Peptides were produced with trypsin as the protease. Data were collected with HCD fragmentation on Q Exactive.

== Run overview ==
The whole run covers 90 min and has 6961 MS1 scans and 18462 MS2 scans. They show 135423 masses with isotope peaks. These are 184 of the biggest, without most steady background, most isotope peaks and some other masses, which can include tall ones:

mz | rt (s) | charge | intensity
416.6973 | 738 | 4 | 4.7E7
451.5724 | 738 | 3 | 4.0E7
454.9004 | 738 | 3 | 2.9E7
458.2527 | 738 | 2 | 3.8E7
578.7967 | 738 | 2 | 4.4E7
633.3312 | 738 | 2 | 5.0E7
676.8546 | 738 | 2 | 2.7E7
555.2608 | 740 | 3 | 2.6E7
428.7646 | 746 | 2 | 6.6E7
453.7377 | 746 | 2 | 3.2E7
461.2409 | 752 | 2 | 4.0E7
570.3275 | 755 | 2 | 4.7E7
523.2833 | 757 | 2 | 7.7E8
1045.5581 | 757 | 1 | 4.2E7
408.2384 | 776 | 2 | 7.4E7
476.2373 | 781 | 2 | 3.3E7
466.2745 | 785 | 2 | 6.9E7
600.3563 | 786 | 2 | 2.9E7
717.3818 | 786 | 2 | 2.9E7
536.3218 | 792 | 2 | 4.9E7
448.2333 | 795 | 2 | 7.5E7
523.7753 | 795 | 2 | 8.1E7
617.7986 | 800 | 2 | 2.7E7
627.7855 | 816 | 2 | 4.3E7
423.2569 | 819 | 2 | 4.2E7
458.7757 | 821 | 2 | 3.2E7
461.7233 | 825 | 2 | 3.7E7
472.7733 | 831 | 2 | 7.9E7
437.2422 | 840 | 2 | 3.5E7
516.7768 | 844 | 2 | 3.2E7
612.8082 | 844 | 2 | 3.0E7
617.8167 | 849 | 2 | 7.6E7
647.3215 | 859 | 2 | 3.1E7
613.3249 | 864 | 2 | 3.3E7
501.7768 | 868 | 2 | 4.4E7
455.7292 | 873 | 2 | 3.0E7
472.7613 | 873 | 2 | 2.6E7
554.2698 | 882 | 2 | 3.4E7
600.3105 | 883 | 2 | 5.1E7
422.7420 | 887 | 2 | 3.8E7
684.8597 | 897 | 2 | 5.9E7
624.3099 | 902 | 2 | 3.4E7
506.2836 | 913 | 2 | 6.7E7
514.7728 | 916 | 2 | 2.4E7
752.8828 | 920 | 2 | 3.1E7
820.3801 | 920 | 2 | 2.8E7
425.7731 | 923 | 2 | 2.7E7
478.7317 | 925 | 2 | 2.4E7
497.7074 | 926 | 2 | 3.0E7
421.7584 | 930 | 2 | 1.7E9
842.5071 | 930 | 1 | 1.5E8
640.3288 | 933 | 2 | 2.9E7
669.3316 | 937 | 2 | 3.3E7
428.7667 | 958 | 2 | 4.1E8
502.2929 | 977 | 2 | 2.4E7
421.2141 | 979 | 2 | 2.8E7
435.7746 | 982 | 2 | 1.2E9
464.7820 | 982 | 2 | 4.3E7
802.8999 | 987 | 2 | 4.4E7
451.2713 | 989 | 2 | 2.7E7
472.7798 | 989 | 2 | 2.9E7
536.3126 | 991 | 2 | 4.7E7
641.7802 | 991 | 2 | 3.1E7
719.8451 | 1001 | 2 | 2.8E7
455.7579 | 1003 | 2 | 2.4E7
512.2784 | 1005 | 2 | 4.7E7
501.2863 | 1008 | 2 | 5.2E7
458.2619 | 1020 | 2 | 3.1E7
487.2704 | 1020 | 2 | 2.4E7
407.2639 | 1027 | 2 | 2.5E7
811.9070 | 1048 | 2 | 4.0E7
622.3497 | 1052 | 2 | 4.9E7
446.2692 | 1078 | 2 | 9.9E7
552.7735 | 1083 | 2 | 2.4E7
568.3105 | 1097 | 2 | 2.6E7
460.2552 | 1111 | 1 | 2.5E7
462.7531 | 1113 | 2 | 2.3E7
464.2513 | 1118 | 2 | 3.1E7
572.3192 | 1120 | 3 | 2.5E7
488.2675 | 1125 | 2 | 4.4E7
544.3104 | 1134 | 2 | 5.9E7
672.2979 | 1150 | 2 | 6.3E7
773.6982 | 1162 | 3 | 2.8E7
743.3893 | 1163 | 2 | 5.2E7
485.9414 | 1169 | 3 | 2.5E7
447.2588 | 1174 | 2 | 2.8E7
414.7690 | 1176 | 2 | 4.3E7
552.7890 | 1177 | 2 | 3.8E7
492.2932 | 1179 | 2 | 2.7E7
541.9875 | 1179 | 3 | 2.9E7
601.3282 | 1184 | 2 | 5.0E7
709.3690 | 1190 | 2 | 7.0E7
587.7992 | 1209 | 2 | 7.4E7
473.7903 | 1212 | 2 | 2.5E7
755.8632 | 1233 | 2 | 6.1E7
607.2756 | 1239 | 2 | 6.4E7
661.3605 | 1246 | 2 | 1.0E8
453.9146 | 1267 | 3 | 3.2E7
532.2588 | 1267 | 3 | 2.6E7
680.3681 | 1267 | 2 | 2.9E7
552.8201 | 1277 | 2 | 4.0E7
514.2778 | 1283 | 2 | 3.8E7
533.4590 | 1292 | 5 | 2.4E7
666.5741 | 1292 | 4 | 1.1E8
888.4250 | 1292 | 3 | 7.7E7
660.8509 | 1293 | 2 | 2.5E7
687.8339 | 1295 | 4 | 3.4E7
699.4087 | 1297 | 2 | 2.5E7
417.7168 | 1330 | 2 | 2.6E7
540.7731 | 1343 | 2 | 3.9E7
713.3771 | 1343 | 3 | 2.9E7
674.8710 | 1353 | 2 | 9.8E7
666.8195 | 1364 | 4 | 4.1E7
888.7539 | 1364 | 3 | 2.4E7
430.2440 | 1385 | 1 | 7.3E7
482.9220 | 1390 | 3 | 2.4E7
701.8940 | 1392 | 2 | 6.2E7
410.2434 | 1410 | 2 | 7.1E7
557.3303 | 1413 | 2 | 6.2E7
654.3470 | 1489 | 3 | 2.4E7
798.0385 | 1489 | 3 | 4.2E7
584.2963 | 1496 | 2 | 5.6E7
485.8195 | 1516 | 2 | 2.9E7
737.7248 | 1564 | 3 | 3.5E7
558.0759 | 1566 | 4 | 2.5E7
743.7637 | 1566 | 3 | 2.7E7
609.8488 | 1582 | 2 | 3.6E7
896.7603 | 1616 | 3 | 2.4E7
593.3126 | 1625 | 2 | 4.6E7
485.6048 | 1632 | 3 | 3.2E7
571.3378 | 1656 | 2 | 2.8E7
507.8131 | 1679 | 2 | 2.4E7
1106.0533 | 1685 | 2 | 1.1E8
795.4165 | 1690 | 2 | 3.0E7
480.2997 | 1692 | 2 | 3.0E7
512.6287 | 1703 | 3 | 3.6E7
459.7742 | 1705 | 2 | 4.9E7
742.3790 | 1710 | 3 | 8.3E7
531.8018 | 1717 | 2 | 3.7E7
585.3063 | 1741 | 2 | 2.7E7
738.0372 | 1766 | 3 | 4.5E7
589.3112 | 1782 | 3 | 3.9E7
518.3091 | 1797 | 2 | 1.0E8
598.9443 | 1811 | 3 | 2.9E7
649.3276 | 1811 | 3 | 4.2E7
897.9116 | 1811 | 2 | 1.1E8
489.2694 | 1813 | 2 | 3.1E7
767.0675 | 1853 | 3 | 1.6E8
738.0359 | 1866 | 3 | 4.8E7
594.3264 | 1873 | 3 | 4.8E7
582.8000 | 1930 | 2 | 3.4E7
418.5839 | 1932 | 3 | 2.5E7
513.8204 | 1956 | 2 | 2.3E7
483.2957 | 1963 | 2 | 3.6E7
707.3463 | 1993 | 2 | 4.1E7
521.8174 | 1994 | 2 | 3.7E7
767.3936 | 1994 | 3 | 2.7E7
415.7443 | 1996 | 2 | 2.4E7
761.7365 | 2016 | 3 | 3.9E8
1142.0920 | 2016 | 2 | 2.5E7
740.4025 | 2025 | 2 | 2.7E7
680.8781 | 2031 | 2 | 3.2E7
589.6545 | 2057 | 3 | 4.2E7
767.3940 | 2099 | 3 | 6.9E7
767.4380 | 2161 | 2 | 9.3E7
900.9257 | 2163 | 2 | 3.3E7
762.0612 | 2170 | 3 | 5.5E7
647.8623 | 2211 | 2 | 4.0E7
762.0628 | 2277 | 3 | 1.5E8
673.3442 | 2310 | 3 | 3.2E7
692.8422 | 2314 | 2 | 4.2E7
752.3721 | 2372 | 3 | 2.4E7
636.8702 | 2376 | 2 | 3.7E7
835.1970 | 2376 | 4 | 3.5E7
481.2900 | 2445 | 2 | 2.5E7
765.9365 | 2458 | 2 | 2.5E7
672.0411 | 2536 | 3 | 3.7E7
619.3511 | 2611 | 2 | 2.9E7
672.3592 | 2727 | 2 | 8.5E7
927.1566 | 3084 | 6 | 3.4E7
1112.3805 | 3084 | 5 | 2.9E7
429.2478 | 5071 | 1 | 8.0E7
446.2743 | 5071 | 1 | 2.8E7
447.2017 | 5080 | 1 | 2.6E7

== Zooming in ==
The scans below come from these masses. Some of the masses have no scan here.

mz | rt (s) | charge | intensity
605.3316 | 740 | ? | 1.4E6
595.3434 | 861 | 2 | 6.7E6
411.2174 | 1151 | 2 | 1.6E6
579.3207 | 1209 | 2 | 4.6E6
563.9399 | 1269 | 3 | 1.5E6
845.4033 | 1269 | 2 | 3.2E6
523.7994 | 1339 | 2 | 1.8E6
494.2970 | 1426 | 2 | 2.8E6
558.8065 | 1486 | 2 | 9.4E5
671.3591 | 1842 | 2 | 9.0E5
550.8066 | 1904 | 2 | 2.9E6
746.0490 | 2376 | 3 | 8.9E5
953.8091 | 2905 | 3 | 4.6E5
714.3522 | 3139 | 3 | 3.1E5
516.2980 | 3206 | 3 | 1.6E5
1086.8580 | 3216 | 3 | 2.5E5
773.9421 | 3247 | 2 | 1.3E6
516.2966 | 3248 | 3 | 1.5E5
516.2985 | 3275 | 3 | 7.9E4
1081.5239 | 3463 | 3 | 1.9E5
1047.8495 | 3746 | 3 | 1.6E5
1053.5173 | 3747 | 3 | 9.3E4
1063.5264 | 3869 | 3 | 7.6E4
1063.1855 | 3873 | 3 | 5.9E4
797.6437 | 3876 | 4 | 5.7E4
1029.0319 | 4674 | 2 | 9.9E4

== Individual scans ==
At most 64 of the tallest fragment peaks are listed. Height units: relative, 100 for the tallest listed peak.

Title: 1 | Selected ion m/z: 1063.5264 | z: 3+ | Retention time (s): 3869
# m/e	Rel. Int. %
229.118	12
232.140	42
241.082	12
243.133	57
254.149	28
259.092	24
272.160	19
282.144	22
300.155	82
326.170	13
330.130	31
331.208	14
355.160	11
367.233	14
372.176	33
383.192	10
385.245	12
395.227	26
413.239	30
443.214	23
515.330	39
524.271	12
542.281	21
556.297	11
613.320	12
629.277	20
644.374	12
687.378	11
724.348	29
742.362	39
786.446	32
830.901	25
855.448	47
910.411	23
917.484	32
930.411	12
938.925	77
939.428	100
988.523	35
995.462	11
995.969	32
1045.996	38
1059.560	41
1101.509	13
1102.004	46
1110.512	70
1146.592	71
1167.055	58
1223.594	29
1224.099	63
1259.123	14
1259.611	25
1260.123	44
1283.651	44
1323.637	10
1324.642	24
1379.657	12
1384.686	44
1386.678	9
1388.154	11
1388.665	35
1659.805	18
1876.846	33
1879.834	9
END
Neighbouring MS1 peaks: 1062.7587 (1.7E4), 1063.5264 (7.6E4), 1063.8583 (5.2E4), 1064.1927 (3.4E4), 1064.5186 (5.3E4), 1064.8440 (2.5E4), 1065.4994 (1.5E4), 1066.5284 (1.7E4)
Assignments: 232.140 y2 +GR; 331.208 y3 +V; 515.330 y5 +AL; 644.374 y6 +E; 786.446 y8 +AA; 917.484 y9 +M; 988.523 y10 +A; 1059.560 y11 +A; 1146.592 y12 +S; 1283.651 y13 +H; 1384.686 y14 +T; 1659.805 y17 +SGM; 910.411 y18^2+ +C[Carbamidomethyl]; 1876.846 y19 +G; 938.925 y19^2+; 995.462 y20^2+ +I; 1045.996 y21^2+ +T; 1110.512 y22^2+ +E; 1167.055 y23^2+ +I; 1223.594 y24^2+ +L; 1259.123 y25^2+ +A; 1323.637 y26^2+ +E; 1388.154 y27^2+ +E; 300.155 b3 +EGI; 413.239 b4 +I; 542.281 b5 +E; 742.362 b7 +EA; 855.448 b8 +L; 930.411 y19-NH3^2+; 1101.509 y22-H2O^2+; 1102.004 y22-NH3^2+; 282.144 b3-H2O; 395.227 b4-H2O; 524.271 b5-H2O; 724.348 b7-H2O; 272.160 a3; 385.245 a4; 241.082 int. EE-H2O; 243.133 int. IE; 259.092 int. EE; 330.130 int. EEA; 372.176 int. IEE; 443.214 int. IEEA; 939.428 y19^2+ isotope; 995.969 y20^2+ isotope; 1224.099 y24^2+ isotope; 1388.665 y27^2+ isotope
Peptide matches:
1. EGIIEEALIETIGC[Carbamidomethyl]SGMTHSAAMAAEALVGR via the M+1 peak	0.99

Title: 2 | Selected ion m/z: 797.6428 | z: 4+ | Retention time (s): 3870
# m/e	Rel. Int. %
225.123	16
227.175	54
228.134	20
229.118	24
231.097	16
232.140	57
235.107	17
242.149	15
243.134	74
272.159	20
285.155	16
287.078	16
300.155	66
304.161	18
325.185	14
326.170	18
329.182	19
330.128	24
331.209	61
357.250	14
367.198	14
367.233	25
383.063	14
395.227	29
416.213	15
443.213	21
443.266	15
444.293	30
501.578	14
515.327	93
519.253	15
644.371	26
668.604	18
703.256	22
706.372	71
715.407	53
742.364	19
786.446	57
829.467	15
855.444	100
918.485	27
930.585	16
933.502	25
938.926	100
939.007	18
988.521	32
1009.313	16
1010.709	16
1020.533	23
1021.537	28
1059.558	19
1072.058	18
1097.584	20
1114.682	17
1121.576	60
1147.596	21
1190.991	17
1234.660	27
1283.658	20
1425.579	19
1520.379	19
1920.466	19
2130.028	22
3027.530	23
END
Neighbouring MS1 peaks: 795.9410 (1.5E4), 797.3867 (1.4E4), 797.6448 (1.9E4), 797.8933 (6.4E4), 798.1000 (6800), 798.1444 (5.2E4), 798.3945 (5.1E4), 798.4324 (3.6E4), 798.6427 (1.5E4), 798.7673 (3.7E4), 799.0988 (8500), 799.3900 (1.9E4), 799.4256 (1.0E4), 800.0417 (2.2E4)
Assignments: 232.140 y2 +GR; 331.209 y3 +V; 444.293 y4 +L; 515.327 y5 +A; 644.371 y6 +E; 715.407 y7 +A; 786.446 y8 +A; 988.521 y10 +AM; 1059.558 y11 +A; 1283.658 y13 +HS; 938.926 y19^2+; 300.155 b3 +EGI; 742.364 b7; 855.444 b8 +L; 395.227 b4-H2O; 272.159 a3; 225.123 int. IE-H2O; 227.175 int. II; 231.097 int. ET; 243.134 int. IE; 330.128 int. EEA; 443.213 int. IEEA
Peptide matches:
1. EGIIEEALIETIGC[Carbamidomethyl]SGMTHSAAMAAEALVGR	0.99

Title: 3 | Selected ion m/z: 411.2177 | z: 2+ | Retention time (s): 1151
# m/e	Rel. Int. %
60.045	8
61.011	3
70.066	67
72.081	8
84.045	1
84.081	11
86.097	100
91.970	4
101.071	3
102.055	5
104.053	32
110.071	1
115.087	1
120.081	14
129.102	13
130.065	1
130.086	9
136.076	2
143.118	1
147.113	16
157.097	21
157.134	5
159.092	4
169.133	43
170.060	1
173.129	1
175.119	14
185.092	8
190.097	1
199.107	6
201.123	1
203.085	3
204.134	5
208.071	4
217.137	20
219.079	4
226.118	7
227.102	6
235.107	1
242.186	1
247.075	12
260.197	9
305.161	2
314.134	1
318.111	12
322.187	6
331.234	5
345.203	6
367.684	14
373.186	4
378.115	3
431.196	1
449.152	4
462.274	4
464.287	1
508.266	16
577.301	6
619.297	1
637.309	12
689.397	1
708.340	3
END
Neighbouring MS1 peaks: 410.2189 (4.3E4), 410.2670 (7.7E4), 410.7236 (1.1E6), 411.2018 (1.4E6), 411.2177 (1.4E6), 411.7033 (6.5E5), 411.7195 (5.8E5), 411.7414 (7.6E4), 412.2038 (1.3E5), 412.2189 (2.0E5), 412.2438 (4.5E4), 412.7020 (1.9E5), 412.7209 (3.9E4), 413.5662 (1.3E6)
Assignments: 147.113 y1 +K; 260.197 y2 +I; 331.234 y3 +A; 462.274 y4 +M; 577.301 y5 +D; 708.340 y6 +M; 129.102 y1-H2O; 130.086 y1-NH3; 242.186 y2-H2O; 217.137 a2; 318.111 int. DMA; 378.115 int. MDM; 431.196 int. DMAI; 449.152 int. MDMA; 84.081 immonium K-NH3; 86.097 immonium L/I; 104.053 immonium M
Peptide matches:
1. LMDMAIK	0.95

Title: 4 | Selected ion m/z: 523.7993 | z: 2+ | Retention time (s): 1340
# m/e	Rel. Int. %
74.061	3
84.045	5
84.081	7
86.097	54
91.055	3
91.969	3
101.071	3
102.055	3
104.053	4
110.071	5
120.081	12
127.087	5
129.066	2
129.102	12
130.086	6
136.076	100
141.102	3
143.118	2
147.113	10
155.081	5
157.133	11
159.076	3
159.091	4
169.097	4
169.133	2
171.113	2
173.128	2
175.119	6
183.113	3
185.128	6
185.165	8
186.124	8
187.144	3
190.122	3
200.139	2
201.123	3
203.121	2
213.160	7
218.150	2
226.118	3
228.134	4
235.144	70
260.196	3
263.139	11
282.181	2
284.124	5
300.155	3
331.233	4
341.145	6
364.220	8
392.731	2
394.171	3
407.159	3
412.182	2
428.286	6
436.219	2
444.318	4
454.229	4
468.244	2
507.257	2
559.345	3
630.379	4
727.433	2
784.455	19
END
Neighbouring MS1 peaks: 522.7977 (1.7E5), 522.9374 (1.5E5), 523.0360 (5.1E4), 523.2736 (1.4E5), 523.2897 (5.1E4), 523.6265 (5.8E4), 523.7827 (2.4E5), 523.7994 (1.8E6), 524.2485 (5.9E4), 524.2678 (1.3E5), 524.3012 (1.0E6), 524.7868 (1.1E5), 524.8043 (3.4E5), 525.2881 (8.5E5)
Assignments: 147.113 y1 +K; 260.196 y2 +L; 331.233 y3 +A; 444.318 y4 +L; 559.345 y5 +D; 630.379 y6 +A; 727.433 y7 +P; 364.220 y7^2+; 784.455 y8 +G; 392.731 y8^2+; 263.139 b2 +YV; 129.102 y1-H2O; 130.086 y1-NH3; 235.144 a2; 127.087 int. GP-CO; 141.102 int. PA-CO; 155.081 int. GP; 157.133 int. LA-CO; 169.097 int. PA; 185.128 int. LA; 226.118 int. GPA; 284.124 int. PAD; 300.155 int. ADL; 341.145 int. GPAD; 468.244 int. PADLA; 84.081 immonium K-NH3; 86.097 immonium L/I; 136.076 immonium Y
Peptide matches:
1. YVGPADLALK	0.99

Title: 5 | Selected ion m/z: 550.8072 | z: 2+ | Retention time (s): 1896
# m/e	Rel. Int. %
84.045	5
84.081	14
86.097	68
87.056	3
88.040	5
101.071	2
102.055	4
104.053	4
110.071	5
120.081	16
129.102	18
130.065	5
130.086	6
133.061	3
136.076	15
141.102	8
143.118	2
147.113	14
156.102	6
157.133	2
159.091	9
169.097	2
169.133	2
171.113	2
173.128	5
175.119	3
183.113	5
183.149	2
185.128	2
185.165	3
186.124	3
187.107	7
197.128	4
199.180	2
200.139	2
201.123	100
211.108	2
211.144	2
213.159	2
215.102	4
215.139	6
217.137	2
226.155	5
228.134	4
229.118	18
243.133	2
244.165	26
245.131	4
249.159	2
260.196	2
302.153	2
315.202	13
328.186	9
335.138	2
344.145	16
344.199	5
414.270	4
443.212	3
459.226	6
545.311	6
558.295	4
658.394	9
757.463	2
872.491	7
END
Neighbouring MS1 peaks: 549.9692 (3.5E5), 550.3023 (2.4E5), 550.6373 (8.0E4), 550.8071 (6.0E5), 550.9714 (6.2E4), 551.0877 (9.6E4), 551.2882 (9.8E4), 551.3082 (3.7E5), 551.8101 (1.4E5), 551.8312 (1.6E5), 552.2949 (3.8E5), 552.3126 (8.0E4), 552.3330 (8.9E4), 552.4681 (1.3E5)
Assignments: 147.113 y1 +K; 244.165 y2 +P; 315.202 y3 +A; 414.270 y4 +V; 545.311 y5 +M; 658.394 y6 +I; 757.463 y7 +V; 872.491 y8 +D; 229.118 b2 +DI; 344.145 b3 +D; 443.212 b4 +V; 129.102 y1-H2O; 130.086 y1-NH3; 226.155 y2-H2O; 211.108 b2-H2O; 88.040 a1; 201.123 a2; 141.102 int. AP-CO; 143.118 int. VA-CO; 169.097 int. AP; 171.113 int. VA; 185.165 int. VI-CO; 187.107 int. DV-CO; 213.159 int. VI; 215.102 int. DV; 217.137 int. IM-CO; 245.131 int. IM; 302.153 int. MVA; 328.186 int. IDV; 344.199 int. VIM; 459.226 int. DVIM; 84.081 immonium K-NH3; 86.097 immonium L/I; 104.053 immonium M
Peptide matches:
1. DIDVIMVAPK	0.99

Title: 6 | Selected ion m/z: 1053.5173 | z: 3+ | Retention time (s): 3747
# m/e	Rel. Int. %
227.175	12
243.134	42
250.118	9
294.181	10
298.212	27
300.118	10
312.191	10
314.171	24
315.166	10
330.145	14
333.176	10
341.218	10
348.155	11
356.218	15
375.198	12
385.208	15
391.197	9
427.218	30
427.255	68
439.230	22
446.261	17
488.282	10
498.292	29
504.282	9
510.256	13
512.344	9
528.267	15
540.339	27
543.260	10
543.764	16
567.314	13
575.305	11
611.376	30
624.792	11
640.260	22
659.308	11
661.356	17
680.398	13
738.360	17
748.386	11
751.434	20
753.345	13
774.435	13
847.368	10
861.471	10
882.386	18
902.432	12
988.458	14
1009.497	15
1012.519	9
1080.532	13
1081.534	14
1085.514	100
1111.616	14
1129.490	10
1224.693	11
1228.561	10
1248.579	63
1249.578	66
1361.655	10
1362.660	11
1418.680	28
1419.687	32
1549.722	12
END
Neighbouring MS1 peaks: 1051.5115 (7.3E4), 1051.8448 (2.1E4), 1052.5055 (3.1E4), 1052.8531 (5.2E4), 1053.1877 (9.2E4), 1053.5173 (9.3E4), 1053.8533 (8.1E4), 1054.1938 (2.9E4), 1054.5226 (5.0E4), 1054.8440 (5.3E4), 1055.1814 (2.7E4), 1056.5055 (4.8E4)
Assignments: 333.176 y3 +EGK; 446.261 y4 +L; 575.305 y5 +E; 738.360 y6 +Y; 988.458 y8 +SY; 1085.514 y9 +P; 543.260 y9^2+; 1248.579 y10 +Y; 624.792 y10^2+; 1361.655 y11 +I; 1418.680 y12 +G; 1549.722 y13 +M; 298.212 b3 +AII; 427.255 b4 +E; 540.339 b5 +I; 611.376 b6 +A; 774.435 b7 +Y; 861.471 b8 +S; 315.166 y3-H2O; 512.344 a5; 227.175 int. II; 243.134 int. IE; 294.181 int. PLT-H2O; 312.191 int. PLT; 314.171 int. EIA; 330.145 int. YPS-H2O; 348.155 int. YPS; 356.218 int. IIE; 427.218 int. PLTD; 528.267 int. PLTDT; 640.260 int. PSYYE; 753.345 int. PSYYEL; 543.764 y9^2+ isotope; 1249.578 y10 isotope; 1362.660 y11 isotope; 1419.687 y12 isotope
Peptide matches:
1. AIIEIAYSAPLTDTM[Oxidation]MGIYPSYYELEGK via the M+3 peak	0.95

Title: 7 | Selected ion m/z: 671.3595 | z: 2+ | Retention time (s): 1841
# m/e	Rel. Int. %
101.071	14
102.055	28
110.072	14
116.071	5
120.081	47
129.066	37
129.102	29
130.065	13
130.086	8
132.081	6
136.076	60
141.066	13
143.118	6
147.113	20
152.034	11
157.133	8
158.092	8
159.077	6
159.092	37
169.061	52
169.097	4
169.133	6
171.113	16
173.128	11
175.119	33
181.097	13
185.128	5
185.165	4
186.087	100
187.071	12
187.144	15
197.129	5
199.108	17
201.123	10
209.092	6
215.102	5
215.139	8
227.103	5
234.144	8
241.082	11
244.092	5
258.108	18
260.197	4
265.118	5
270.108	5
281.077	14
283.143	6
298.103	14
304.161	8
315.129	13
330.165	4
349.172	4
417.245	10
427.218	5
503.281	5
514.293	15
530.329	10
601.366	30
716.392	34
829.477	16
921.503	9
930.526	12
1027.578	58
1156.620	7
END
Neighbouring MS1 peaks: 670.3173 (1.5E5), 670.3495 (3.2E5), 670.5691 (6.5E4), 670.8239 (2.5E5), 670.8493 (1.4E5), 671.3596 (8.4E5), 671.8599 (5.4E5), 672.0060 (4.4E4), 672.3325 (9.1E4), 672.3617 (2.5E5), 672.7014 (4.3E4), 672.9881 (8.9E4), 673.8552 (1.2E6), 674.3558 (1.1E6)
Assignments: 175.119 y1 +R; 304.161 y2 +E; 417.245 y3 +L; 530.329 y4 +L; 601.366 y5 +A; 716.392 y6 +D; 829.477 y7 +I; 930.526 y8 +T; 1027.578 y9 +P; 514.293 y9^2+; 1156.620 y10 +E; 186.087 b2 +GQ; 315.129 b3 +E; 169.061 b2-NH3; 298.103 b3-NH3; 158.092 a2; 157.133 int. AL-CO; 159.077 int. DA-CO; 171.113 int. PT-CO; 181.097 int. PT-H2O; 185.128 int. AL; 187.071 int. DA; 187.144 int. TI-CO; 197.129 int. TI-H2O; 199.108 int. PT; 209.092 int. EP-H2O; 215.139 int. TI; 227.103 int. EP; 258.108 int. QE; 330.165 int. TID; 427.218 int. PTID; 101.071 immonium Q; 102.055 immonium E
Peptide matches:
1. GQEPTIDALLER	0.90

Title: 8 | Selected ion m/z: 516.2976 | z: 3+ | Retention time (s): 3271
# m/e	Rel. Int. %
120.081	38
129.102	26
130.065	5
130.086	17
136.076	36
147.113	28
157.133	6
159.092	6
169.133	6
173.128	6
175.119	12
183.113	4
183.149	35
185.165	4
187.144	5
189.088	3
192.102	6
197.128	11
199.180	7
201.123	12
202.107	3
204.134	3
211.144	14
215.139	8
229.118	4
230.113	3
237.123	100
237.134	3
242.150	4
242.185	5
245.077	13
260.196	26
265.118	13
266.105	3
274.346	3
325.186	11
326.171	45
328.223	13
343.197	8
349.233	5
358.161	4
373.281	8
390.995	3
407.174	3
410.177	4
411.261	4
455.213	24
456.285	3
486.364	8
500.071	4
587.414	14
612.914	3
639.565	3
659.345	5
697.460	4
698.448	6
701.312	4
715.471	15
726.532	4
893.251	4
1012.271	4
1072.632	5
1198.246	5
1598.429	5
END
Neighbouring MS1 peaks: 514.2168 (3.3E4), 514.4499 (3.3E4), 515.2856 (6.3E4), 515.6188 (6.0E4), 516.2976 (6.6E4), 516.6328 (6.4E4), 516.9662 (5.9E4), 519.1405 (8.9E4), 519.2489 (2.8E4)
Assignments: 147.113 y1 +K; 260.196 y2 +L; 373.281 y3 +I; 187.144 y3^2+; 486.364 y4 +L; 587.414 y5 +T; 715.471 y6 +Q; 1072.632 y9 +DEI; 265.118 b2 +TY; 129.102 y1-H2O; 130.086 y1-NH3; 242.185 y2-H2O; 697.460 y6-H2O; 698.448 y6-NH3; 349.233 y6-H2O^2+; 701.312 b6-H2O; 237.123 a2; 183.149 int. PL-CO; 197.128 int. TL-H2O; 201.123 int. LD-CO; 211.144 int. PL; 215.139 int. TL; 229.118 int. LD; 230.113 int. QT; 242.150 int. IQ; 245.077 int. DE; 325.186 int. IQT-H2O; 326.171 int. PLD; 328.223 int. TLI; 343.197 int. IQT; 358.161 int. LDE; 455.213 int. PLDE; 456.285 int. IQTL; 136.076 immonium Y
Peptide matches:
1. TYPLDEIQTLILK	0.99

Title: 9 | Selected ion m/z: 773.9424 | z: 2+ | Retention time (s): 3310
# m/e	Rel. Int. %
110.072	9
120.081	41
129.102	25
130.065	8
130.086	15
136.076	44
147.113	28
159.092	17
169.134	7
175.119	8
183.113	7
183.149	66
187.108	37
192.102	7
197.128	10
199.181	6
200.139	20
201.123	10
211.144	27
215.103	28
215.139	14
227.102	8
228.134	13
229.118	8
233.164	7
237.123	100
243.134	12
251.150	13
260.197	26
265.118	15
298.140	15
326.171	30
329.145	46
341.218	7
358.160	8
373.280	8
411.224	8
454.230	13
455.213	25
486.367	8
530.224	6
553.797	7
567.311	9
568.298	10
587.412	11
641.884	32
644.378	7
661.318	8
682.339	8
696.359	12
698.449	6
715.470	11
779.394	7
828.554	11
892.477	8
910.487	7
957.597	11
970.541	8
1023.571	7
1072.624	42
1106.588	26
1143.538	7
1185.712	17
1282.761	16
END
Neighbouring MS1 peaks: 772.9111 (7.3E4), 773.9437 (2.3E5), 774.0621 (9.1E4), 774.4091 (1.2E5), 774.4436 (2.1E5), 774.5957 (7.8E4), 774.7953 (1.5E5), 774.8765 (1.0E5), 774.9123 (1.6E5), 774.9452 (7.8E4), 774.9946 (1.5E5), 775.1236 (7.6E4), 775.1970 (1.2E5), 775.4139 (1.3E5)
The same neutral mass as scan 8, at another charge. The peaks in common include scan 8's b2, y1, y2, y3, y4, y5, y6 and y9.
Assignments: 147.113 y1 +K; 260.197 y2 +L; 373.280 y3 +I; 486.367 y4 +L; 587.412 y5 +T; 715.470 y6 +Q; 828.554 y7 +I; 957.597 y8 +E; 1072.624 y9 +D; 1185.712 y10 +L; 1282.761 y11 +P; 641.884 y11^2+; 265.118 b2 +TY; 129.102 y1-H2O; 130.086 y1-NH3; 698.449 y6-NH3; 237.123 a2; 326.171 int. PLD; 358.160 int. LDE; 455.213 int. PLDE; 568.298 int. PLDEI; 696.359 int. PLDEIQ; 136.076 immonium Y
Peptide matches:
1. TYPLDEIQTLILK	0.99

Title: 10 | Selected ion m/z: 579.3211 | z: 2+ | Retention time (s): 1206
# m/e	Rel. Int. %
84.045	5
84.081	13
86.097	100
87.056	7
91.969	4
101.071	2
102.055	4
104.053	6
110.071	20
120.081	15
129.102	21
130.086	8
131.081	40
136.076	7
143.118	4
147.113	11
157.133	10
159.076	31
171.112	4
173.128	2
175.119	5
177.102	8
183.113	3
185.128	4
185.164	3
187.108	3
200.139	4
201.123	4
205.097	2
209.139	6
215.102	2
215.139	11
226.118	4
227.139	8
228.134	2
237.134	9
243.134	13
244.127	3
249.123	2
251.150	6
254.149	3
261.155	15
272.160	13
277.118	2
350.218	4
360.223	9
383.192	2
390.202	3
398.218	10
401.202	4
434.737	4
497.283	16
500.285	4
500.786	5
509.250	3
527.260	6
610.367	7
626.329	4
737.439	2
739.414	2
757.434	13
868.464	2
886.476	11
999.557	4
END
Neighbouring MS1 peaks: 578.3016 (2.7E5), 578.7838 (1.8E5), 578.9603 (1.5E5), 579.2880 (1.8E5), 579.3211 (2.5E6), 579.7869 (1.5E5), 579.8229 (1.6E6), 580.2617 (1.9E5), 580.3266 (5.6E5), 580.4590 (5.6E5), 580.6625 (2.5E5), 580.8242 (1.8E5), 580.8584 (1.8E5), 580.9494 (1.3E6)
Assignments: 147.113 y1 +K; 261.155 y2 +N; 360.223 y3 +V; 497.283 y4 +H; 610.367 y5 +L; 757.434 y6 +F; 886.476 y7 +E; 999.557 y8 +L; 500.285 y8^2+; 159.076 b2 +SA; 272.160 b3 +L; 401.202 b4 +E; 129.102 y1-H2O; 130.086 y1-NH3; 244.127 y2-NH3; 868.464 y7-H2O; 434.737 y7-H2O^2+; 254.149 b3-H2O; 383.192 b4-H2O; 131.081 a2; 157.133 int. AL-CO; 185.128 int. AL; 209.139 int. HV-CO; 215.139 int. LE-CO; 237.134 int. HV; 243.134 int. LE; 249.123 int. EF-CO; 251.150 int. LH; 277.118 int. EF; 350.218 int. LHV; 390.202 int. LEF; 398.218 int. FLH; 527.260 int. EFLH; 84.045 immonium E-H2O; 84.081 immonium K-NH3; 86.097 immonium L/I; 87.056 immonium N; 102.055 immonium E; 110.071 immonium H; 120.081 immonium F; 500.786 y8^2+ isotope
Peptide matches:
1. SALEFLHVNK	0.99

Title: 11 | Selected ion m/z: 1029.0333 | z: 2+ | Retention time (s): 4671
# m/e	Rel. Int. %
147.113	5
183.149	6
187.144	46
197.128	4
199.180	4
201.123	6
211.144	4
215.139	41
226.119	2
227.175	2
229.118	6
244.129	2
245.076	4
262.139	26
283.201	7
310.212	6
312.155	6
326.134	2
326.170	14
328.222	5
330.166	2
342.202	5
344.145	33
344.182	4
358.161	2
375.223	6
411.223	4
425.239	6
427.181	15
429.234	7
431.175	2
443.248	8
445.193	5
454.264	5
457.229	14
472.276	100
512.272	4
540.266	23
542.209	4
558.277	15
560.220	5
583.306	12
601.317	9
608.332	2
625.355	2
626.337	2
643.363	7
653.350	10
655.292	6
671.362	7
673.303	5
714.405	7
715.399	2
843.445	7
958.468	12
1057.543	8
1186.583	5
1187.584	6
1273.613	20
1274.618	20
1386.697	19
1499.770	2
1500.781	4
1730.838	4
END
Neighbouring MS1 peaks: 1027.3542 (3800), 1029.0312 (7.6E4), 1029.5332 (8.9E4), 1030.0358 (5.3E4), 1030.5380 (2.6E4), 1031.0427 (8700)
Assignments: nothing assigned
Peptide matches: no peptide assigned

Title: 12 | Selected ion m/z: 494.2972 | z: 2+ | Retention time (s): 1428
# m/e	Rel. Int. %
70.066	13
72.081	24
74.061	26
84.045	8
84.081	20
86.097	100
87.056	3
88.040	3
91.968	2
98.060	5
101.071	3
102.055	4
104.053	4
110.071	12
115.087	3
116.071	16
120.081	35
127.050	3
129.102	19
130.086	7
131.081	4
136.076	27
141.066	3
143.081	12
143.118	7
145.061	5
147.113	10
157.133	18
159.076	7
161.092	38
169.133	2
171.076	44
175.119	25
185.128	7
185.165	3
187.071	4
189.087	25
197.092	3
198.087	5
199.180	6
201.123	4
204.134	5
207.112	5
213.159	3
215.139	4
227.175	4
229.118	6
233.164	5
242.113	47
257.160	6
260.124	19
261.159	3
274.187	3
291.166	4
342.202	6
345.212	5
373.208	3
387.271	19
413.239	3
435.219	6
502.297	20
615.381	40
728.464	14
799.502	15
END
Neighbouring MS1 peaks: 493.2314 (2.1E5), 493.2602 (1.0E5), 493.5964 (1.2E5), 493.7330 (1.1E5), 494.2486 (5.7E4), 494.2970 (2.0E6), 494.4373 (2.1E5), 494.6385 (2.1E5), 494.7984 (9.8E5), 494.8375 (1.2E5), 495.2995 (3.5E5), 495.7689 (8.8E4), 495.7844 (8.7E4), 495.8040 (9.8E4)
Assignments: 175.119 y1 +R; 274.187 y2 +V; 387.271 y3 +I; 502.297 y4 +D; 615.381 y5 +I; 728.464 y6 +I; 799.502 y7 +A; 189.087 b2 +TS; 260.124 b3 +A; 373.208 b4 +I; 257.160 y2-NH3; 171.076 b2-H2O; 242.113 b3-H2O; 74.061 a1; 161.092 a2; 345.212 a4; 131.081 int. SA-CO; 141.066 int. SA-H2O; 157.133 int. AI-CO; 159.076 int. SA; 185.128 int. AI; 185.165 int. IV-CO; 199.180 int. II-CO; 201.123 int. ID-CO; 213.159 int. IV; 227.175 int. II; 229.118 int. ID; 342.202 int. IID; 413.239 int. AIID; 72.081 immonium V; 86.097 immonium L/I; 88.040 immonium D
Peptide matches:
1. TSAIIDIVR	0.99

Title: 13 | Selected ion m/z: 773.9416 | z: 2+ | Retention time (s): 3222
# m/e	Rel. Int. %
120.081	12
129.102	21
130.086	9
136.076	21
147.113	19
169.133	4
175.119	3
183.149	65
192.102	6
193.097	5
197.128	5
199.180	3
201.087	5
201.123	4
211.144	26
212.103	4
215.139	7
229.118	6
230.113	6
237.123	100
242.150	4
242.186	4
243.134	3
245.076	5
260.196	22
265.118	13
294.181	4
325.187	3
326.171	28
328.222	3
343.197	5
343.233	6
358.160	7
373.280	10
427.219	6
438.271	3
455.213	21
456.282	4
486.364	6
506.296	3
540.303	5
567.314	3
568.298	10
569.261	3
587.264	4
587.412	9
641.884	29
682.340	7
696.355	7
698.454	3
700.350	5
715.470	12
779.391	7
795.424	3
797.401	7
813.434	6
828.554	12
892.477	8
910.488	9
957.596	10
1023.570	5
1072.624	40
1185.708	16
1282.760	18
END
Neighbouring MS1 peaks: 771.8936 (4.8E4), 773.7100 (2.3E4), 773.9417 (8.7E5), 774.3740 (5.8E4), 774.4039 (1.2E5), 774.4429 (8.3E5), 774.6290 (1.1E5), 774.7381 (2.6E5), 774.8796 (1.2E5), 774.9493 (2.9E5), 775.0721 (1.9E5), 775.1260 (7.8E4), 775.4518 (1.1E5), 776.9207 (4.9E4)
The same precursor as scan 9. Shared peaks include scan 9's y5, y6, y7, y8, y9, y10, y11 and y11^2+.
Assignments: 147.113 y1 +K; 260.196 y2 +L; 373.280 y3 +I; 486.364 y4 +L; 587.412 y5 +T; 715.470 y6 +Q; 828.554 y7 +I; 957.596 y8 +E; 1072.624 y9 +D; 1185.708 y10 +L; 1282.760 y11 +P; 641.884 y11^2+; 265.118 b2 +TY; 129.102 y1-H2O; 130.086 y1-NH3; 242.186 y2-H2O; 237.123 a2; 183.149 int. PL-CO; 197.128 int. TL-H2O; 201.123 int. LD-CO; 211.144 int. PL; 212.103 int. QT-H2O; 215.139 int. TL; 229.118 int. LD; 230.113 int. QT; 242.150 int. IQ; 243.134 int. EI; 245.076 int. DE; 325.187 int. IQT-H2O; 326.171 int. PLD; 328.222 int. TLI; 343.197 int. IQT; 358.160 int. LDE; 455.213 int. PLDE; 456.282 int. IQTL; 568.298 int. PLDEI; 696.355 int. PLDEIQ; 136.076 immonium Y
Peptide matches:
1. TYPLDEIQTLILK	0.99

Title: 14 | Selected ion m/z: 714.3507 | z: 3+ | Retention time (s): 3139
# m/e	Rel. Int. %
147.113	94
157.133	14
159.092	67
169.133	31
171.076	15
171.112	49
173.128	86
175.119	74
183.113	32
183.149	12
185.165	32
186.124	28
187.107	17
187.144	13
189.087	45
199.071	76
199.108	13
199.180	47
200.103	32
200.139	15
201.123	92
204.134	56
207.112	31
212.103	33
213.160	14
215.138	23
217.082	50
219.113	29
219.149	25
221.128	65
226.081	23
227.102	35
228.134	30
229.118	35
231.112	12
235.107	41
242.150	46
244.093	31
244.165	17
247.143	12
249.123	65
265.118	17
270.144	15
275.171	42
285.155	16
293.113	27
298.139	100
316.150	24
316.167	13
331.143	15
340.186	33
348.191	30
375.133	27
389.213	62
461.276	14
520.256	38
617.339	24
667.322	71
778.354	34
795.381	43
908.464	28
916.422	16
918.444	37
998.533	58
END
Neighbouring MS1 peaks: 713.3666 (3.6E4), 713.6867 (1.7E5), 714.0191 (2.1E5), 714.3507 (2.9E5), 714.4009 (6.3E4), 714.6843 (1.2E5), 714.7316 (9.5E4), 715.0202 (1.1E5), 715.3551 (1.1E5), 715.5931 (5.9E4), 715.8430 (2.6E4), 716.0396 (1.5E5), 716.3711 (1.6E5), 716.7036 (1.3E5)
Assignments: 147.113 y1 +K; 204.134 y2 +G; 275.171 y3 +A; 389.213 y4 +N; 520.256 y5 +M; 667.322 y6 +F; 795.381 y7 +Q; 908.464 y8 +L; 171.112 b2 +VA; 916.422 b9; 186.124 y2-H2O; 187.107 y2-NH3; 778.354 y7-NH3; 316.167 int. MAL; 331.143 int. AMQ; 375.133 int. MQD
Peptide matches:
1. VAMQDATAQMALLQFMNAGK via the M+2 peak	0.90
2. VAMQDATAQ[Deamidated]MALLQFMNAGK via the M+1 peak	0.05
The extra dalton could be deamidation or an isotope peak.

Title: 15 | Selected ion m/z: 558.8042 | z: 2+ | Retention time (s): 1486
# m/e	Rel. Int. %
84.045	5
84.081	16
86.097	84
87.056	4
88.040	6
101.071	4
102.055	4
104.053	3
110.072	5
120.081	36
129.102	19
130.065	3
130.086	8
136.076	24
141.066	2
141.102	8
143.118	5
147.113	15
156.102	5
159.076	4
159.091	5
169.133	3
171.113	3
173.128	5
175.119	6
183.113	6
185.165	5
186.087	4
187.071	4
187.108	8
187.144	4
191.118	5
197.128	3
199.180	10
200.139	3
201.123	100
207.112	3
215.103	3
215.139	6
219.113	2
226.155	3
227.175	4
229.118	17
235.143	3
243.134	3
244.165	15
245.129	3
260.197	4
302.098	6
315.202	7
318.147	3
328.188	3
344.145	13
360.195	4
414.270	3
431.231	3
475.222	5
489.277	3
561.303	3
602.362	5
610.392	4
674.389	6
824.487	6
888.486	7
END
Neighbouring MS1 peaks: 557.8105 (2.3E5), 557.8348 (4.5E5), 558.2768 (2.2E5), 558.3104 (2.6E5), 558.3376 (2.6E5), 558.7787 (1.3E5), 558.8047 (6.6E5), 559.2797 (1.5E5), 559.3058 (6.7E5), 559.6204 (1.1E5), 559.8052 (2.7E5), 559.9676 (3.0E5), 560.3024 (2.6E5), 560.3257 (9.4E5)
Compared with scan 5, this peptide measures about 15.99 Da heavier. Recurring here: that scan's b2, b3, y1, y2, y3 and y4. Moved by the same mass: that scan's y5 to 561.303, y6 to 674.389, y8 to 888.486.
Assignments: 147.113 y1 +K; 244.165 y2 +P; 315.202 y3 +A; 414.270 y4 +V; 561.303 y5 +M[Oxidation]; 674.389 y6 +I; 888.486 y8 +DV; 229.118 b2 +DI; 344.145 b3 +D; 129.102 y1-H2O; 130.086 y1-NH3; 226.155 y2-H2O; 610.392 y6-CH4SO; 824.487 y8-CH4SO; 88.040 a1; 201.123 a2; 143.118 int. VA-CO; 171.113 int. VA; 187.108 int. DV-CO; 215.103 int. DV; 318.147 int. M[Oxidation]VA; 328.188 int. IDV; 360.195 int. VIM[Oxidation]; 431.231 int. IM[Oxidation]VA; 475.222 int. DVIM[Oxidation]; 84.081 immonium K-NH3; 86.097 immonium L/I; 104.053 immonium M
Peptide matches:
1. DIDVIM[Oxidation]VAPK	0.99

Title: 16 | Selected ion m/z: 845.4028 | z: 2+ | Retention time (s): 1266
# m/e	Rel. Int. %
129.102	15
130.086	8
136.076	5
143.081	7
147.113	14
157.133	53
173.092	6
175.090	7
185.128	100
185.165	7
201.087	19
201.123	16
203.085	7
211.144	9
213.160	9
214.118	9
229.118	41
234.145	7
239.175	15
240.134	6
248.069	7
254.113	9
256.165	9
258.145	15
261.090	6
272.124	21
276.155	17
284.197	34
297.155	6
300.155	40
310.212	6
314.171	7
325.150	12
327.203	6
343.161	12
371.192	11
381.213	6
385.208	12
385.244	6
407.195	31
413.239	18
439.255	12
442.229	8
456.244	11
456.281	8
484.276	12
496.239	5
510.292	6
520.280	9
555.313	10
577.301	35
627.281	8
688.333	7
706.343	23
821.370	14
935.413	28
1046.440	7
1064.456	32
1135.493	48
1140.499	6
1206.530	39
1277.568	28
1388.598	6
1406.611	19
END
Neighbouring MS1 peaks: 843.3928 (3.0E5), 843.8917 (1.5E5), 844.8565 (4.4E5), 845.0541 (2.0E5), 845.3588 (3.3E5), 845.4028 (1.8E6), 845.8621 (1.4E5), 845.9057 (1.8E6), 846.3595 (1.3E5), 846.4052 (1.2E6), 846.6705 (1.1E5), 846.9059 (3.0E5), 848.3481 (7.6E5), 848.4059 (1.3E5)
Assignments: 147.113 y1 +K; 276.155 y2 +E; 407.195 y3 +M; 520.280 y4 +L; 577.301 y5 +G; 706.343 y6 +E; 821.370 y7 +D; 935.413 y8 +N; 1064.456 y9 +E; 1135.493 y10 +A; 1206.530 y11 +A; 1277.568 y12 +A; 1406.611 y13 +E; 185.128 b2 +AL; 284.197 b3 +V; 413.239 b4 +E; 484.276 b5 +A; 555.313 b6 +A; 129.102 y1-H2O; 130.086 y1-NH3; 258.145 y2-H2O; 688.333 y6-H2O; 1046.440 y9-H2O; 1388.598 y13-H2O; 157.133 a2; 385.244 a4; 456.281 a5; 143.081 int. AA; 173.092 int. EA-CO; 185.165 int. LV-CO; 201.087 int. EA; 201.123 int. VE-CO; 213.160 int. LV; 214.118 int. AAA; 229.118 int. VE; 254.113 int. EAA-H2O; 261.090 int. ME; 272.124 int. EAA; 300.155 int. VEA; 343.161 int. EAAA; 371.192 int. VEAA
Peptide matches:
1. ALVEAAAENDEGLMEK	0.99

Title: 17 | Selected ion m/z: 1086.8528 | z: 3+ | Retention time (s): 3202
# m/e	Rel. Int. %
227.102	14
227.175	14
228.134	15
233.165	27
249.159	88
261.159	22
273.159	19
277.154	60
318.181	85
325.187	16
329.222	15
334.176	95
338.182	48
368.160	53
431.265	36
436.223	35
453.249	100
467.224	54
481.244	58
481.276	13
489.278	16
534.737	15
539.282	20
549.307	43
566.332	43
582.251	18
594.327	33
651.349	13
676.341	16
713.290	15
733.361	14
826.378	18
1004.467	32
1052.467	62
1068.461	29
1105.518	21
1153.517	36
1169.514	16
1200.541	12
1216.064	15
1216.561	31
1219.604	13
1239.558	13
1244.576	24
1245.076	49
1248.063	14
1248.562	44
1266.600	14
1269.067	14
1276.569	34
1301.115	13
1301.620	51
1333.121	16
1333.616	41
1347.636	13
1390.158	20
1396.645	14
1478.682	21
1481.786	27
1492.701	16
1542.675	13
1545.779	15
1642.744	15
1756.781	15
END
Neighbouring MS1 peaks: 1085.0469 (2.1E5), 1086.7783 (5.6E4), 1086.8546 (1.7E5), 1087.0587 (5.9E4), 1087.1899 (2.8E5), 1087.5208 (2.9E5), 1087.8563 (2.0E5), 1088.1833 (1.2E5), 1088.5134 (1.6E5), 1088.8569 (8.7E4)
Assignments: 338.182 y2 +YR; 467.224 y3 +E; 582.251 y4 +D; 713.290 y5 +M; 826.378 y6 +L; 1052.467 y8 +PE; 1153.517 y9 +T; 1266.600 y10 +I; 1542.675 y12 +M[Oxidation]E; 1248.063 y21^2+; 1276.569 y22^2+ +G; 1333.121 y23^2+ +L; 277.154 b2 +LY; 334.176 b3 +G; 481.244 b4 +F; 594.327 b5 +I; 1478.682 y12-CH4SO; 1216.064 y21-CH4SO^2+; 1239.558 y21-NH3^2+; 1244.576 y22-CH4SO^2+; 1301.115 y23-CH4SO^2+; 249.159 a2; 453.249 a4; 566.332 a5; 228.134 int. GGL; 318.181 int. GFI; 325.187 int. LGPG; 368.160 int. YGF; 431.265 int. GFIL; 539.282 int. PGGLVD; 1216.561 y21-CH4SO^2+ isotope; 1245.076 y22-CH4SO^2+ isotope; 1333.616 y23^2+ isotope
Peptide matches:
1. LYGFILGPGGLVDHNYM[Oxidation]EITPELMDEYR	0.99

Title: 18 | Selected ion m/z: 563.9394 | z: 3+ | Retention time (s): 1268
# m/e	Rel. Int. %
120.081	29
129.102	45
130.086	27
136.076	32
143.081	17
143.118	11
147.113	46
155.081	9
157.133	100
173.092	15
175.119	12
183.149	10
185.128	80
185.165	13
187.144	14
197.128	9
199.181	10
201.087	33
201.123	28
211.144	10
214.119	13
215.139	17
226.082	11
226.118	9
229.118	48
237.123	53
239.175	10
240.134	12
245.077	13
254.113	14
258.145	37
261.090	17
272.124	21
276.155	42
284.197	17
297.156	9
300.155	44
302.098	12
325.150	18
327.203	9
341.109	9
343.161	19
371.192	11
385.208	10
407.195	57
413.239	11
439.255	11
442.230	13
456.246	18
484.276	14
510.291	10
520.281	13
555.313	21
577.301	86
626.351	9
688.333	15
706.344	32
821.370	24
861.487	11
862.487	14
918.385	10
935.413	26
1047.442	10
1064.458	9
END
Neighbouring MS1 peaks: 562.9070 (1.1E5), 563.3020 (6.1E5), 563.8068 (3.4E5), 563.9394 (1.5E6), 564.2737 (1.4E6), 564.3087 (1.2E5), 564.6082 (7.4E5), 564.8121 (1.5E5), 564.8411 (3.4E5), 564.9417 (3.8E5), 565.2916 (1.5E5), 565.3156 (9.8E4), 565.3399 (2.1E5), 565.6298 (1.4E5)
Same neutral mass as scan 16, in a different charge state and at about the same time. The peaks in common include scan 16's y2, y3, y4, y5, y6, y7, y8 and y9.
Assignments: 147.113 y1 +K; 276.155 y2 +E; 407.195 y3 +M; 520.281 y4 +L; 577.301 y5 +G; 706.344 y6 +E; 821.370 y7 +D; 935.413 y8 +N; 1064.458 y9 +E; 185.128 b2 +AL; 284.197 b3 +V; 413.239 b4 +E; 484.276 b5 +A; 555.313 b6 +A; 626.351 b7 +A; 129.102 y1-H2O; 130.086 y1-NH3; 258.145 y2-H2O; 688.333 y6-H2O; 918.385 y8-NH3; 157.133 a2; 143.081 int. AA; 173.092 int. EA-CO; 201.087 int. EA; 201.123 int. VE-CO; 214.119 int. AAA; 229.118 int. VE; 245.077 int. DE; 254.113 int. EAA-H2O; 261.090 int. ME; 272.124 int. EAA; 300.155 int. VEA; 302.098 int. DEG; 343.161 int. EAAA; 371.192 int. VEAA
Peptide matches:
1. ALVEAAAENDEGLMEK	0.99

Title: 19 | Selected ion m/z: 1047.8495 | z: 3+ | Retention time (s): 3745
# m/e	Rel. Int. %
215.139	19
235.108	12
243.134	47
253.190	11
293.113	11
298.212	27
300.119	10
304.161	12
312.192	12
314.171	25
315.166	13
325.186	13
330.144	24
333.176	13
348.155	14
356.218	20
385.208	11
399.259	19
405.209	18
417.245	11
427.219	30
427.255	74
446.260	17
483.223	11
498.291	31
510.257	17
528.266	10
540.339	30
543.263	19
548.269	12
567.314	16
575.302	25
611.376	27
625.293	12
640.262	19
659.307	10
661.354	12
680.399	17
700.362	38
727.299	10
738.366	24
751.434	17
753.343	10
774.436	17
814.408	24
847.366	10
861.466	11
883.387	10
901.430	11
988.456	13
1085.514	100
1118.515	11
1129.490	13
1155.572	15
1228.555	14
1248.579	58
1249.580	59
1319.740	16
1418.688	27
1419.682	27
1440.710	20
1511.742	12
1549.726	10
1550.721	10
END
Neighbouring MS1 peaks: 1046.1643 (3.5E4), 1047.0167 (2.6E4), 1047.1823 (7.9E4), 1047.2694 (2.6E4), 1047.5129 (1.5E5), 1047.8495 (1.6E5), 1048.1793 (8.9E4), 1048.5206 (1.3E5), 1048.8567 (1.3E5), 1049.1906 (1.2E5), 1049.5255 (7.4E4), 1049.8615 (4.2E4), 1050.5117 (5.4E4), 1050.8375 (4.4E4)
Assignments: 333.176 y3 +EGK; 446.260 y4 +L; 575.302 y5 +E; 738.366 y6 +Y; 901.430 y7 +Y; 988.456 y8 +S; 1085.514 y9 +P; 543.263 y9^2+; 1248.579 y10 +Y; 1418.688 y12 +GI; 1549.726 y13 +M; 298.212 b3 +AII; 427.255 b4 +E; 540.339 b5 +I; 611.376 b6 +A; 774.436 b7 +Y; 861.466 b8 +S; 315.166 y3-H2O; 399.259 a4; 312.192 int. PLT; 314.171 int. EIA; 330.144 int. YPS-H2O; 348.155 int. YPS; 356.218 int. IIE; 427.219 int. PLTD; 528.266 int. PLTDT; 640.262 int. PSYYE; 659.307 int. PLTDTM; 753.343 int. PSYYEL; 1249.580 y10 isotope; 1419.682 y12 isotope; 1550.721 y13 isotope
Peptide matches:
1. AIIEIAYSAPLTDTMMGIYPSYYELEGK via the M+2 peak	0.99

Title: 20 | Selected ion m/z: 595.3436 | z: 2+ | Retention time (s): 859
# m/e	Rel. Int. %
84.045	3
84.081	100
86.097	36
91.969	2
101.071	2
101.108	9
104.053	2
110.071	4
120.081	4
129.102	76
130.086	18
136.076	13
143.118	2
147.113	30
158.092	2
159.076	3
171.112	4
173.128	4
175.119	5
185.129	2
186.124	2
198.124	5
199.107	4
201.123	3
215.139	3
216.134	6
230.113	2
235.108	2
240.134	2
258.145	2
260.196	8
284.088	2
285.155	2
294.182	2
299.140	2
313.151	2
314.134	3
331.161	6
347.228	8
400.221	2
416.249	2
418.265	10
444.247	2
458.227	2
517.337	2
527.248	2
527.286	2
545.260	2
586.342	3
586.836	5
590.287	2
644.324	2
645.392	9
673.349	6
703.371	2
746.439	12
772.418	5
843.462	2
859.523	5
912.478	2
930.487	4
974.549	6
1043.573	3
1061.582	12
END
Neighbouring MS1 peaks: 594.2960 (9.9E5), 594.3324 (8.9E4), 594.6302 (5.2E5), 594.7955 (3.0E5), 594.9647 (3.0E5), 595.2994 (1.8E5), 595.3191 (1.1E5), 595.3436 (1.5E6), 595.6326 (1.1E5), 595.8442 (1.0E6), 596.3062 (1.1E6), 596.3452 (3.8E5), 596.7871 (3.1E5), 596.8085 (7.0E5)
Assignments: 147.113 y1 +K; 260.196 y2 +I; 347.228 y3 +S; 418.265 y4 +A; 517.337 y5 +V; 645.392 y7 +GA; 746.439 y8 +T; 859.523 y9 +L; 974.549 y10 +D; 1061.582 y11 +S; 216.134 b2 +KS; 331.161 b3 +D; 444.247 b4 +L; 673.349 b7 +TGA; 772.418 b8 +V; 843.462 b9 +A; 930.487 b10 +S; 1043.573 b11 +I; 129.102 y1-H2O; 130.086 y1-NH3; 198.124 b2-H2O; 199.107 b2-NH3; 313.151 b3-H2O; 314.134 b3-NH3; 527.286 b5-H2O; 912.478 b10-H2O; 101.108 a1; 416.249 a4; 586.342 precursor-H2O^2+; 143.118 int. AV-CO; 159.076 int. TG; 171.112 int. AV; 173.128 int. SI-CO; 201.123 int. SI; 215.139 int. LT; 230.113 int. TGA; 240.134 int. VAS-H2O; 258.145 int. VAS; 84.081 immonium K-NH3; 86.097 immonium L/I
Peptide matches:
1. KSDLTGAVASIK	0.99

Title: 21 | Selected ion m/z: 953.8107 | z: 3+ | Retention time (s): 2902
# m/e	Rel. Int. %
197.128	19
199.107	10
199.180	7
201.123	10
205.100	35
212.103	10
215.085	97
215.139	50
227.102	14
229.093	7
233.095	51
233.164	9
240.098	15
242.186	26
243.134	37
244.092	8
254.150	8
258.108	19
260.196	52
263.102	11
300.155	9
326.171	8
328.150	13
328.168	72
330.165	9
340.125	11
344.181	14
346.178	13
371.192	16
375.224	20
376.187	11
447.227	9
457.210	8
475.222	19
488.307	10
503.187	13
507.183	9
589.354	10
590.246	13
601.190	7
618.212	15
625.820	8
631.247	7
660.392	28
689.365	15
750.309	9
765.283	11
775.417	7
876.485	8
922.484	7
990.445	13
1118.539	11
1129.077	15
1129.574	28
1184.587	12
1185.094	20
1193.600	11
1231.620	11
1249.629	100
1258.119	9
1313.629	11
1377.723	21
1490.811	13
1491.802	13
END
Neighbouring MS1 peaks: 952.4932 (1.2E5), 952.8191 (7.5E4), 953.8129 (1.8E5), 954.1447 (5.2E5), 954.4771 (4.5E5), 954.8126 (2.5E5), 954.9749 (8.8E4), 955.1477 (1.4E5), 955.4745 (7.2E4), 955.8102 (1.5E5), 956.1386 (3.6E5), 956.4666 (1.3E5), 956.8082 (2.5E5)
Assignments: 260.196 y2 +LK; 375.224 y3 +D; 488.307 y4 +L; 589.354 y5 +T; 660.392 y6 +A; 775.417 y7 +D; 922.484 y8 +F; 1249.629 y11 +PET; 1377.723 y12 +K; 689.365 y12^2+; 1490.811 y13 +L; 1129.077 y20^2+; 233.095 b2 +MT; 346.178 b3 +L; 475.222 b4 +E; 242.186 y2-H2O; 1231.620 y11-H2O; 1184.587 y21-NH3^2+; 215.085 b2-H2O; 328.168 b3-H2O; 457.210 b4-H2O; 205.100 a2; 447.227 a4; 197.128 int. TL-H2O; 199.107 int. PE-CO; 215.139 int. TL; 227.102 int. PE; 229.093 int. GGN; 240.098 int. EQ-H2O; 243.134 int. LE; 258.108 int. EQ; 263.102 int. DF; 326.171 int. TLE-H2O; 328.150 int. PET; 330.165 int. TLD; 344.181 int. TLE; 371.192 int. LEQ; 376.187 int. DFI; 590.246 int. PETFD; 1129.574 y20^2+ isotope; 1185.094 y21-NH3^2+ isotope; 1491.802 y13 isotope
Peptide matches:
1. MTLEQGGNYDFILKPETFDATLDLK	0.99

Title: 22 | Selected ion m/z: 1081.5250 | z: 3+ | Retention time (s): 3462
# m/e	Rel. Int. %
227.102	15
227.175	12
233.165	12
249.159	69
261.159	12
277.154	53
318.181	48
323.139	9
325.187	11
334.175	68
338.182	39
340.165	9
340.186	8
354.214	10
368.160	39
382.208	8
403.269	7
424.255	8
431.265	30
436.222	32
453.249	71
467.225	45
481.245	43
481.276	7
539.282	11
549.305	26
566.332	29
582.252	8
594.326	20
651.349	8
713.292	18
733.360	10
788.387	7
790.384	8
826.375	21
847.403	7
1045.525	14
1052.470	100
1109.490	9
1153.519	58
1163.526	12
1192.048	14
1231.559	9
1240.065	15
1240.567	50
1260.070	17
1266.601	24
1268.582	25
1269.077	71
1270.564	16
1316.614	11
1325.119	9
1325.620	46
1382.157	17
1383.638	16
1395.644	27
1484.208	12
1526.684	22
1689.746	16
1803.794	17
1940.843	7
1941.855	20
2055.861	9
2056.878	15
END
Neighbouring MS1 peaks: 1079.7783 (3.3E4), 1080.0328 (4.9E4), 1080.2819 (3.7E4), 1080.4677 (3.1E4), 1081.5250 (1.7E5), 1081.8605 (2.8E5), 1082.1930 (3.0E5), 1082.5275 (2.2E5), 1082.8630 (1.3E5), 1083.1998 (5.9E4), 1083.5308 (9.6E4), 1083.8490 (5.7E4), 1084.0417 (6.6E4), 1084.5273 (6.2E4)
Compared with scan 17, this peptide measures about 15.98 Da lighter. Shared peaks include scan 17's y2, y3, y4, y5, y6, y8, y9 and y10. Shifted by that mass, divided by the ion's charge: scan 17's y12 to 1526.684, y21^2+ to 1240.065, y22^2+ to 1268.582, y23^2+ to 1325.119.
Assignments: 338.182 y2 +YR; 467.225 y3 +E; 582.252 y4 +D; 713.292 y5 +M; 826.375 y6 +L; 1052.470 y8 +PE; 1153.519 y9 +T; 1266.601 y10 +I; 1395.644 y11 +E; 1526.684 y12 +M; 1689.746 y13 +Y; 1803.794 y14 +N; 1940.843 y15 +H; 2055.861 y16 +D; 1240.065 y21^2+; 1268.582 y22^2+ +G; 1325.119 y23^2+ +L; 277.154 b2 +LY; 334.175 b3 +G; 481.245 b4 +F; 594.326 b5 +I; 1045.525 b19^2+; 1231.559 y21-NH3^2+; 1260.070 y22-NH3^2+; 1316.614 y23-NH3^2+; 249.159 a2; 453.249 a4; 566.332 a5; 227.102 int. PE; 227.175 int. IL; 233.165 int. FI-CO; 261.159 int. FI; 318.181 int. GFI; 325.187 int. LGPG; 340.186 int. PEL; 368.160 int. YGF; 424.255 int. PGGLV; 431.265 int. GFIL; 539.282 int. PGGLVD; 1269.077 y22^2+ isotope; 2056.878 y16 isotope
Peptide matches:
1. LYGFILGPGGLVDHNYMEITPELMDEYR	0.99

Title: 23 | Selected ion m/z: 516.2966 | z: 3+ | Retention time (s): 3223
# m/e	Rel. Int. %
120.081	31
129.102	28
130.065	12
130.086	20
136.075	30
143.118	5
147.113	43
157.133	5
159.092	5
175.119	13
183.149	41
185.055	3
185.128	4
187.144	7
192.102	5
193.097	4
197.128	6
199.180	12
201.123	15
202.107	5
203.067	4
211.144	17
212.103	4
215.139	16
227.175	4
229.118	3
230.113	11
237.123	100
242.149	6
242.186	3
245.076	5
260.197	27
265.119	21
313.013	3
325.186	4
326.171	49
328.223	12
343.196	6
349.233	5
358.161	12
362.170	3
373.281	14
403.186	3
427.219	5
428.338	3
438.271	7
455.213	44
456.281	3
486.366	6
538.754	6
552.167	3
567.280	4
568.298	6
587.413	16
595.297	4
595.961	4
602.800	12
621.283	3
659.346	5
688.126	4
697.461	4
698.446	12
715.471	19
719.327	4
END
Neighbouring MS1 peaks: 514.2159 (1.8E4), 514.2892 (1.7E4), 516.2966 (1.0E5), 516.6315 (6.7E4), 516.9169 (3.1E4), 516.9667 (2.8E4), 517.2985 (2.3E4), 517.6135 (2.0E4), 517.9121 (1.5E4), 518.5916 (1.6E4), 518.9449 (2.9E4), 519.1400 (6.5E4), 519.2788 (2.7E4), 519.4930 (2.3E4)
The same neutral mass as scan 13, in a different charge state and at about the same time. Recurring here: scan 13's b2, y1, y2, y3, y4, y5 and y6.
Assignments: 147.113 y1 +K; 260.197 y2 +L; 373.281 y3 +I; 187.144 y3^2+; 486.366 y4 +L; 587.413 y5 +T; 715.471 y6 +Q; 265.119 b2 +TY; 362.170 b3 +P; 719.327 b6 +LDE; 129.102 y1-H2O; 130.086 y1-NH3; 242.186 y2-H2O; 697.461 y6-H2O; 698.446 y6-NH3; 349.233 y6-H2O^2+; 237.123 a2; 183.149 int. PL-CO; 197.128 int. TL-H2O; 199.180 int. LI-CO; 201.123 int. LD-CO; 211.144 int. PL; 212.103 int. QT-H2O; 215.139 int. TL; 227.175 int. LI; 229.118 int. LD; 230.113 int. QT; 242.149 int. IQ; 245.076 int. DE; 325.186 int. IQT-H2O; 326.171 int. PLD; 328.223 int. TLI; 343.196 int. IQT; 358.161 int. LDE; 455.213 int. PLDE; 456.281 int. IQTL; 568.298 int. PLDEI; 136.075 immonium Y
Peptide matches:
1. TYPLDEIQTLILK	0.99

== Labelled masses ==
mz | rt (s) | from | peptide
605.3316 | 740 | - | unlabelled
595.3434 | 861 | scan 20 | KSDLTGAVASIK
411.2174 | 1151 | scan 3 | LMDMAIK
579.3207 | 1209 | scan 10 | SALEFLHVNK
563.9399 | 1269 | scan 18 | ALVEAAAENDEGLMEK
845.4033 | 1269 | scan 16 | ALVEAAAENDEGLMEK
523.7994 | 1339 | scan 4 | YVGPADLALK
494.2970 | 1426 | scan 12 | TSAIIDIVR
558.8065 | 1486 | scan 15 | DIDVIM[Oxidation]VAPK
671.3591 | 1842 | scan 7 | GQEPTIDALLER
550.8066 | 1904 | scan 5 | DIDVIMVAPK
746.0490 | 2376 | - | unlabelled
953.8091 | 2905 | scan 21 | MTLEQGGNYDFILKPETFDATLDLK
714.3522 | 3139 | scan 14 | VAMQDATAQMALLQFMNAGK via the M+2 peak
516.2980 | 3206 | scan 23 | TYPLDEIQTLILK
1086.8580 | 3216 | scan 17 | LYGFILGPGGLVDHNYM[Oxidation]EITPELMDEYR
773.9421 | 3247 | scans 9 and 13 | TYPLDEIQTLILK
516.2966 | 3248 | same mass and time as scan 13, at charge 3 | TYPLDEIQTLILK
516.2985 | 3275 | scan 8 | TYPLDEIQTLILK
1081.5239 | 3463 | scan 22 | LYGFILGPGGLVDHNYMEITPELMDEYR
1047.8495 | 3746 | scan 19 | AIIEIAYSAPLTDTMMGIYPSYYELEGK via the M+2 peak
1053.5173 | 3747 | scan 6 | AIIEIAYSAPLTDTM[Oxidation]MGIYPSYYELEGK via the M+3 peak
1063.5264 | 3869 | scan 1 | EGIIEEALIETIGC[Carbamidomethyl]SGMTHSAAMAAEALVGR via the M+1 peak
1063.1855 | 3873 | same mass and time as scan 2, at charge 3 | EGIIEEALIETIGC[Carbamidomethyl]SGMTHSAAMAAEALVGR
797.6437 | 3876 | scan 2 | EGIIEEALIETIGC[Carbamidomethyl]SGMTHSAAMAAEALVGR
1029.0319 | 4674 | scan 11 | unlabelled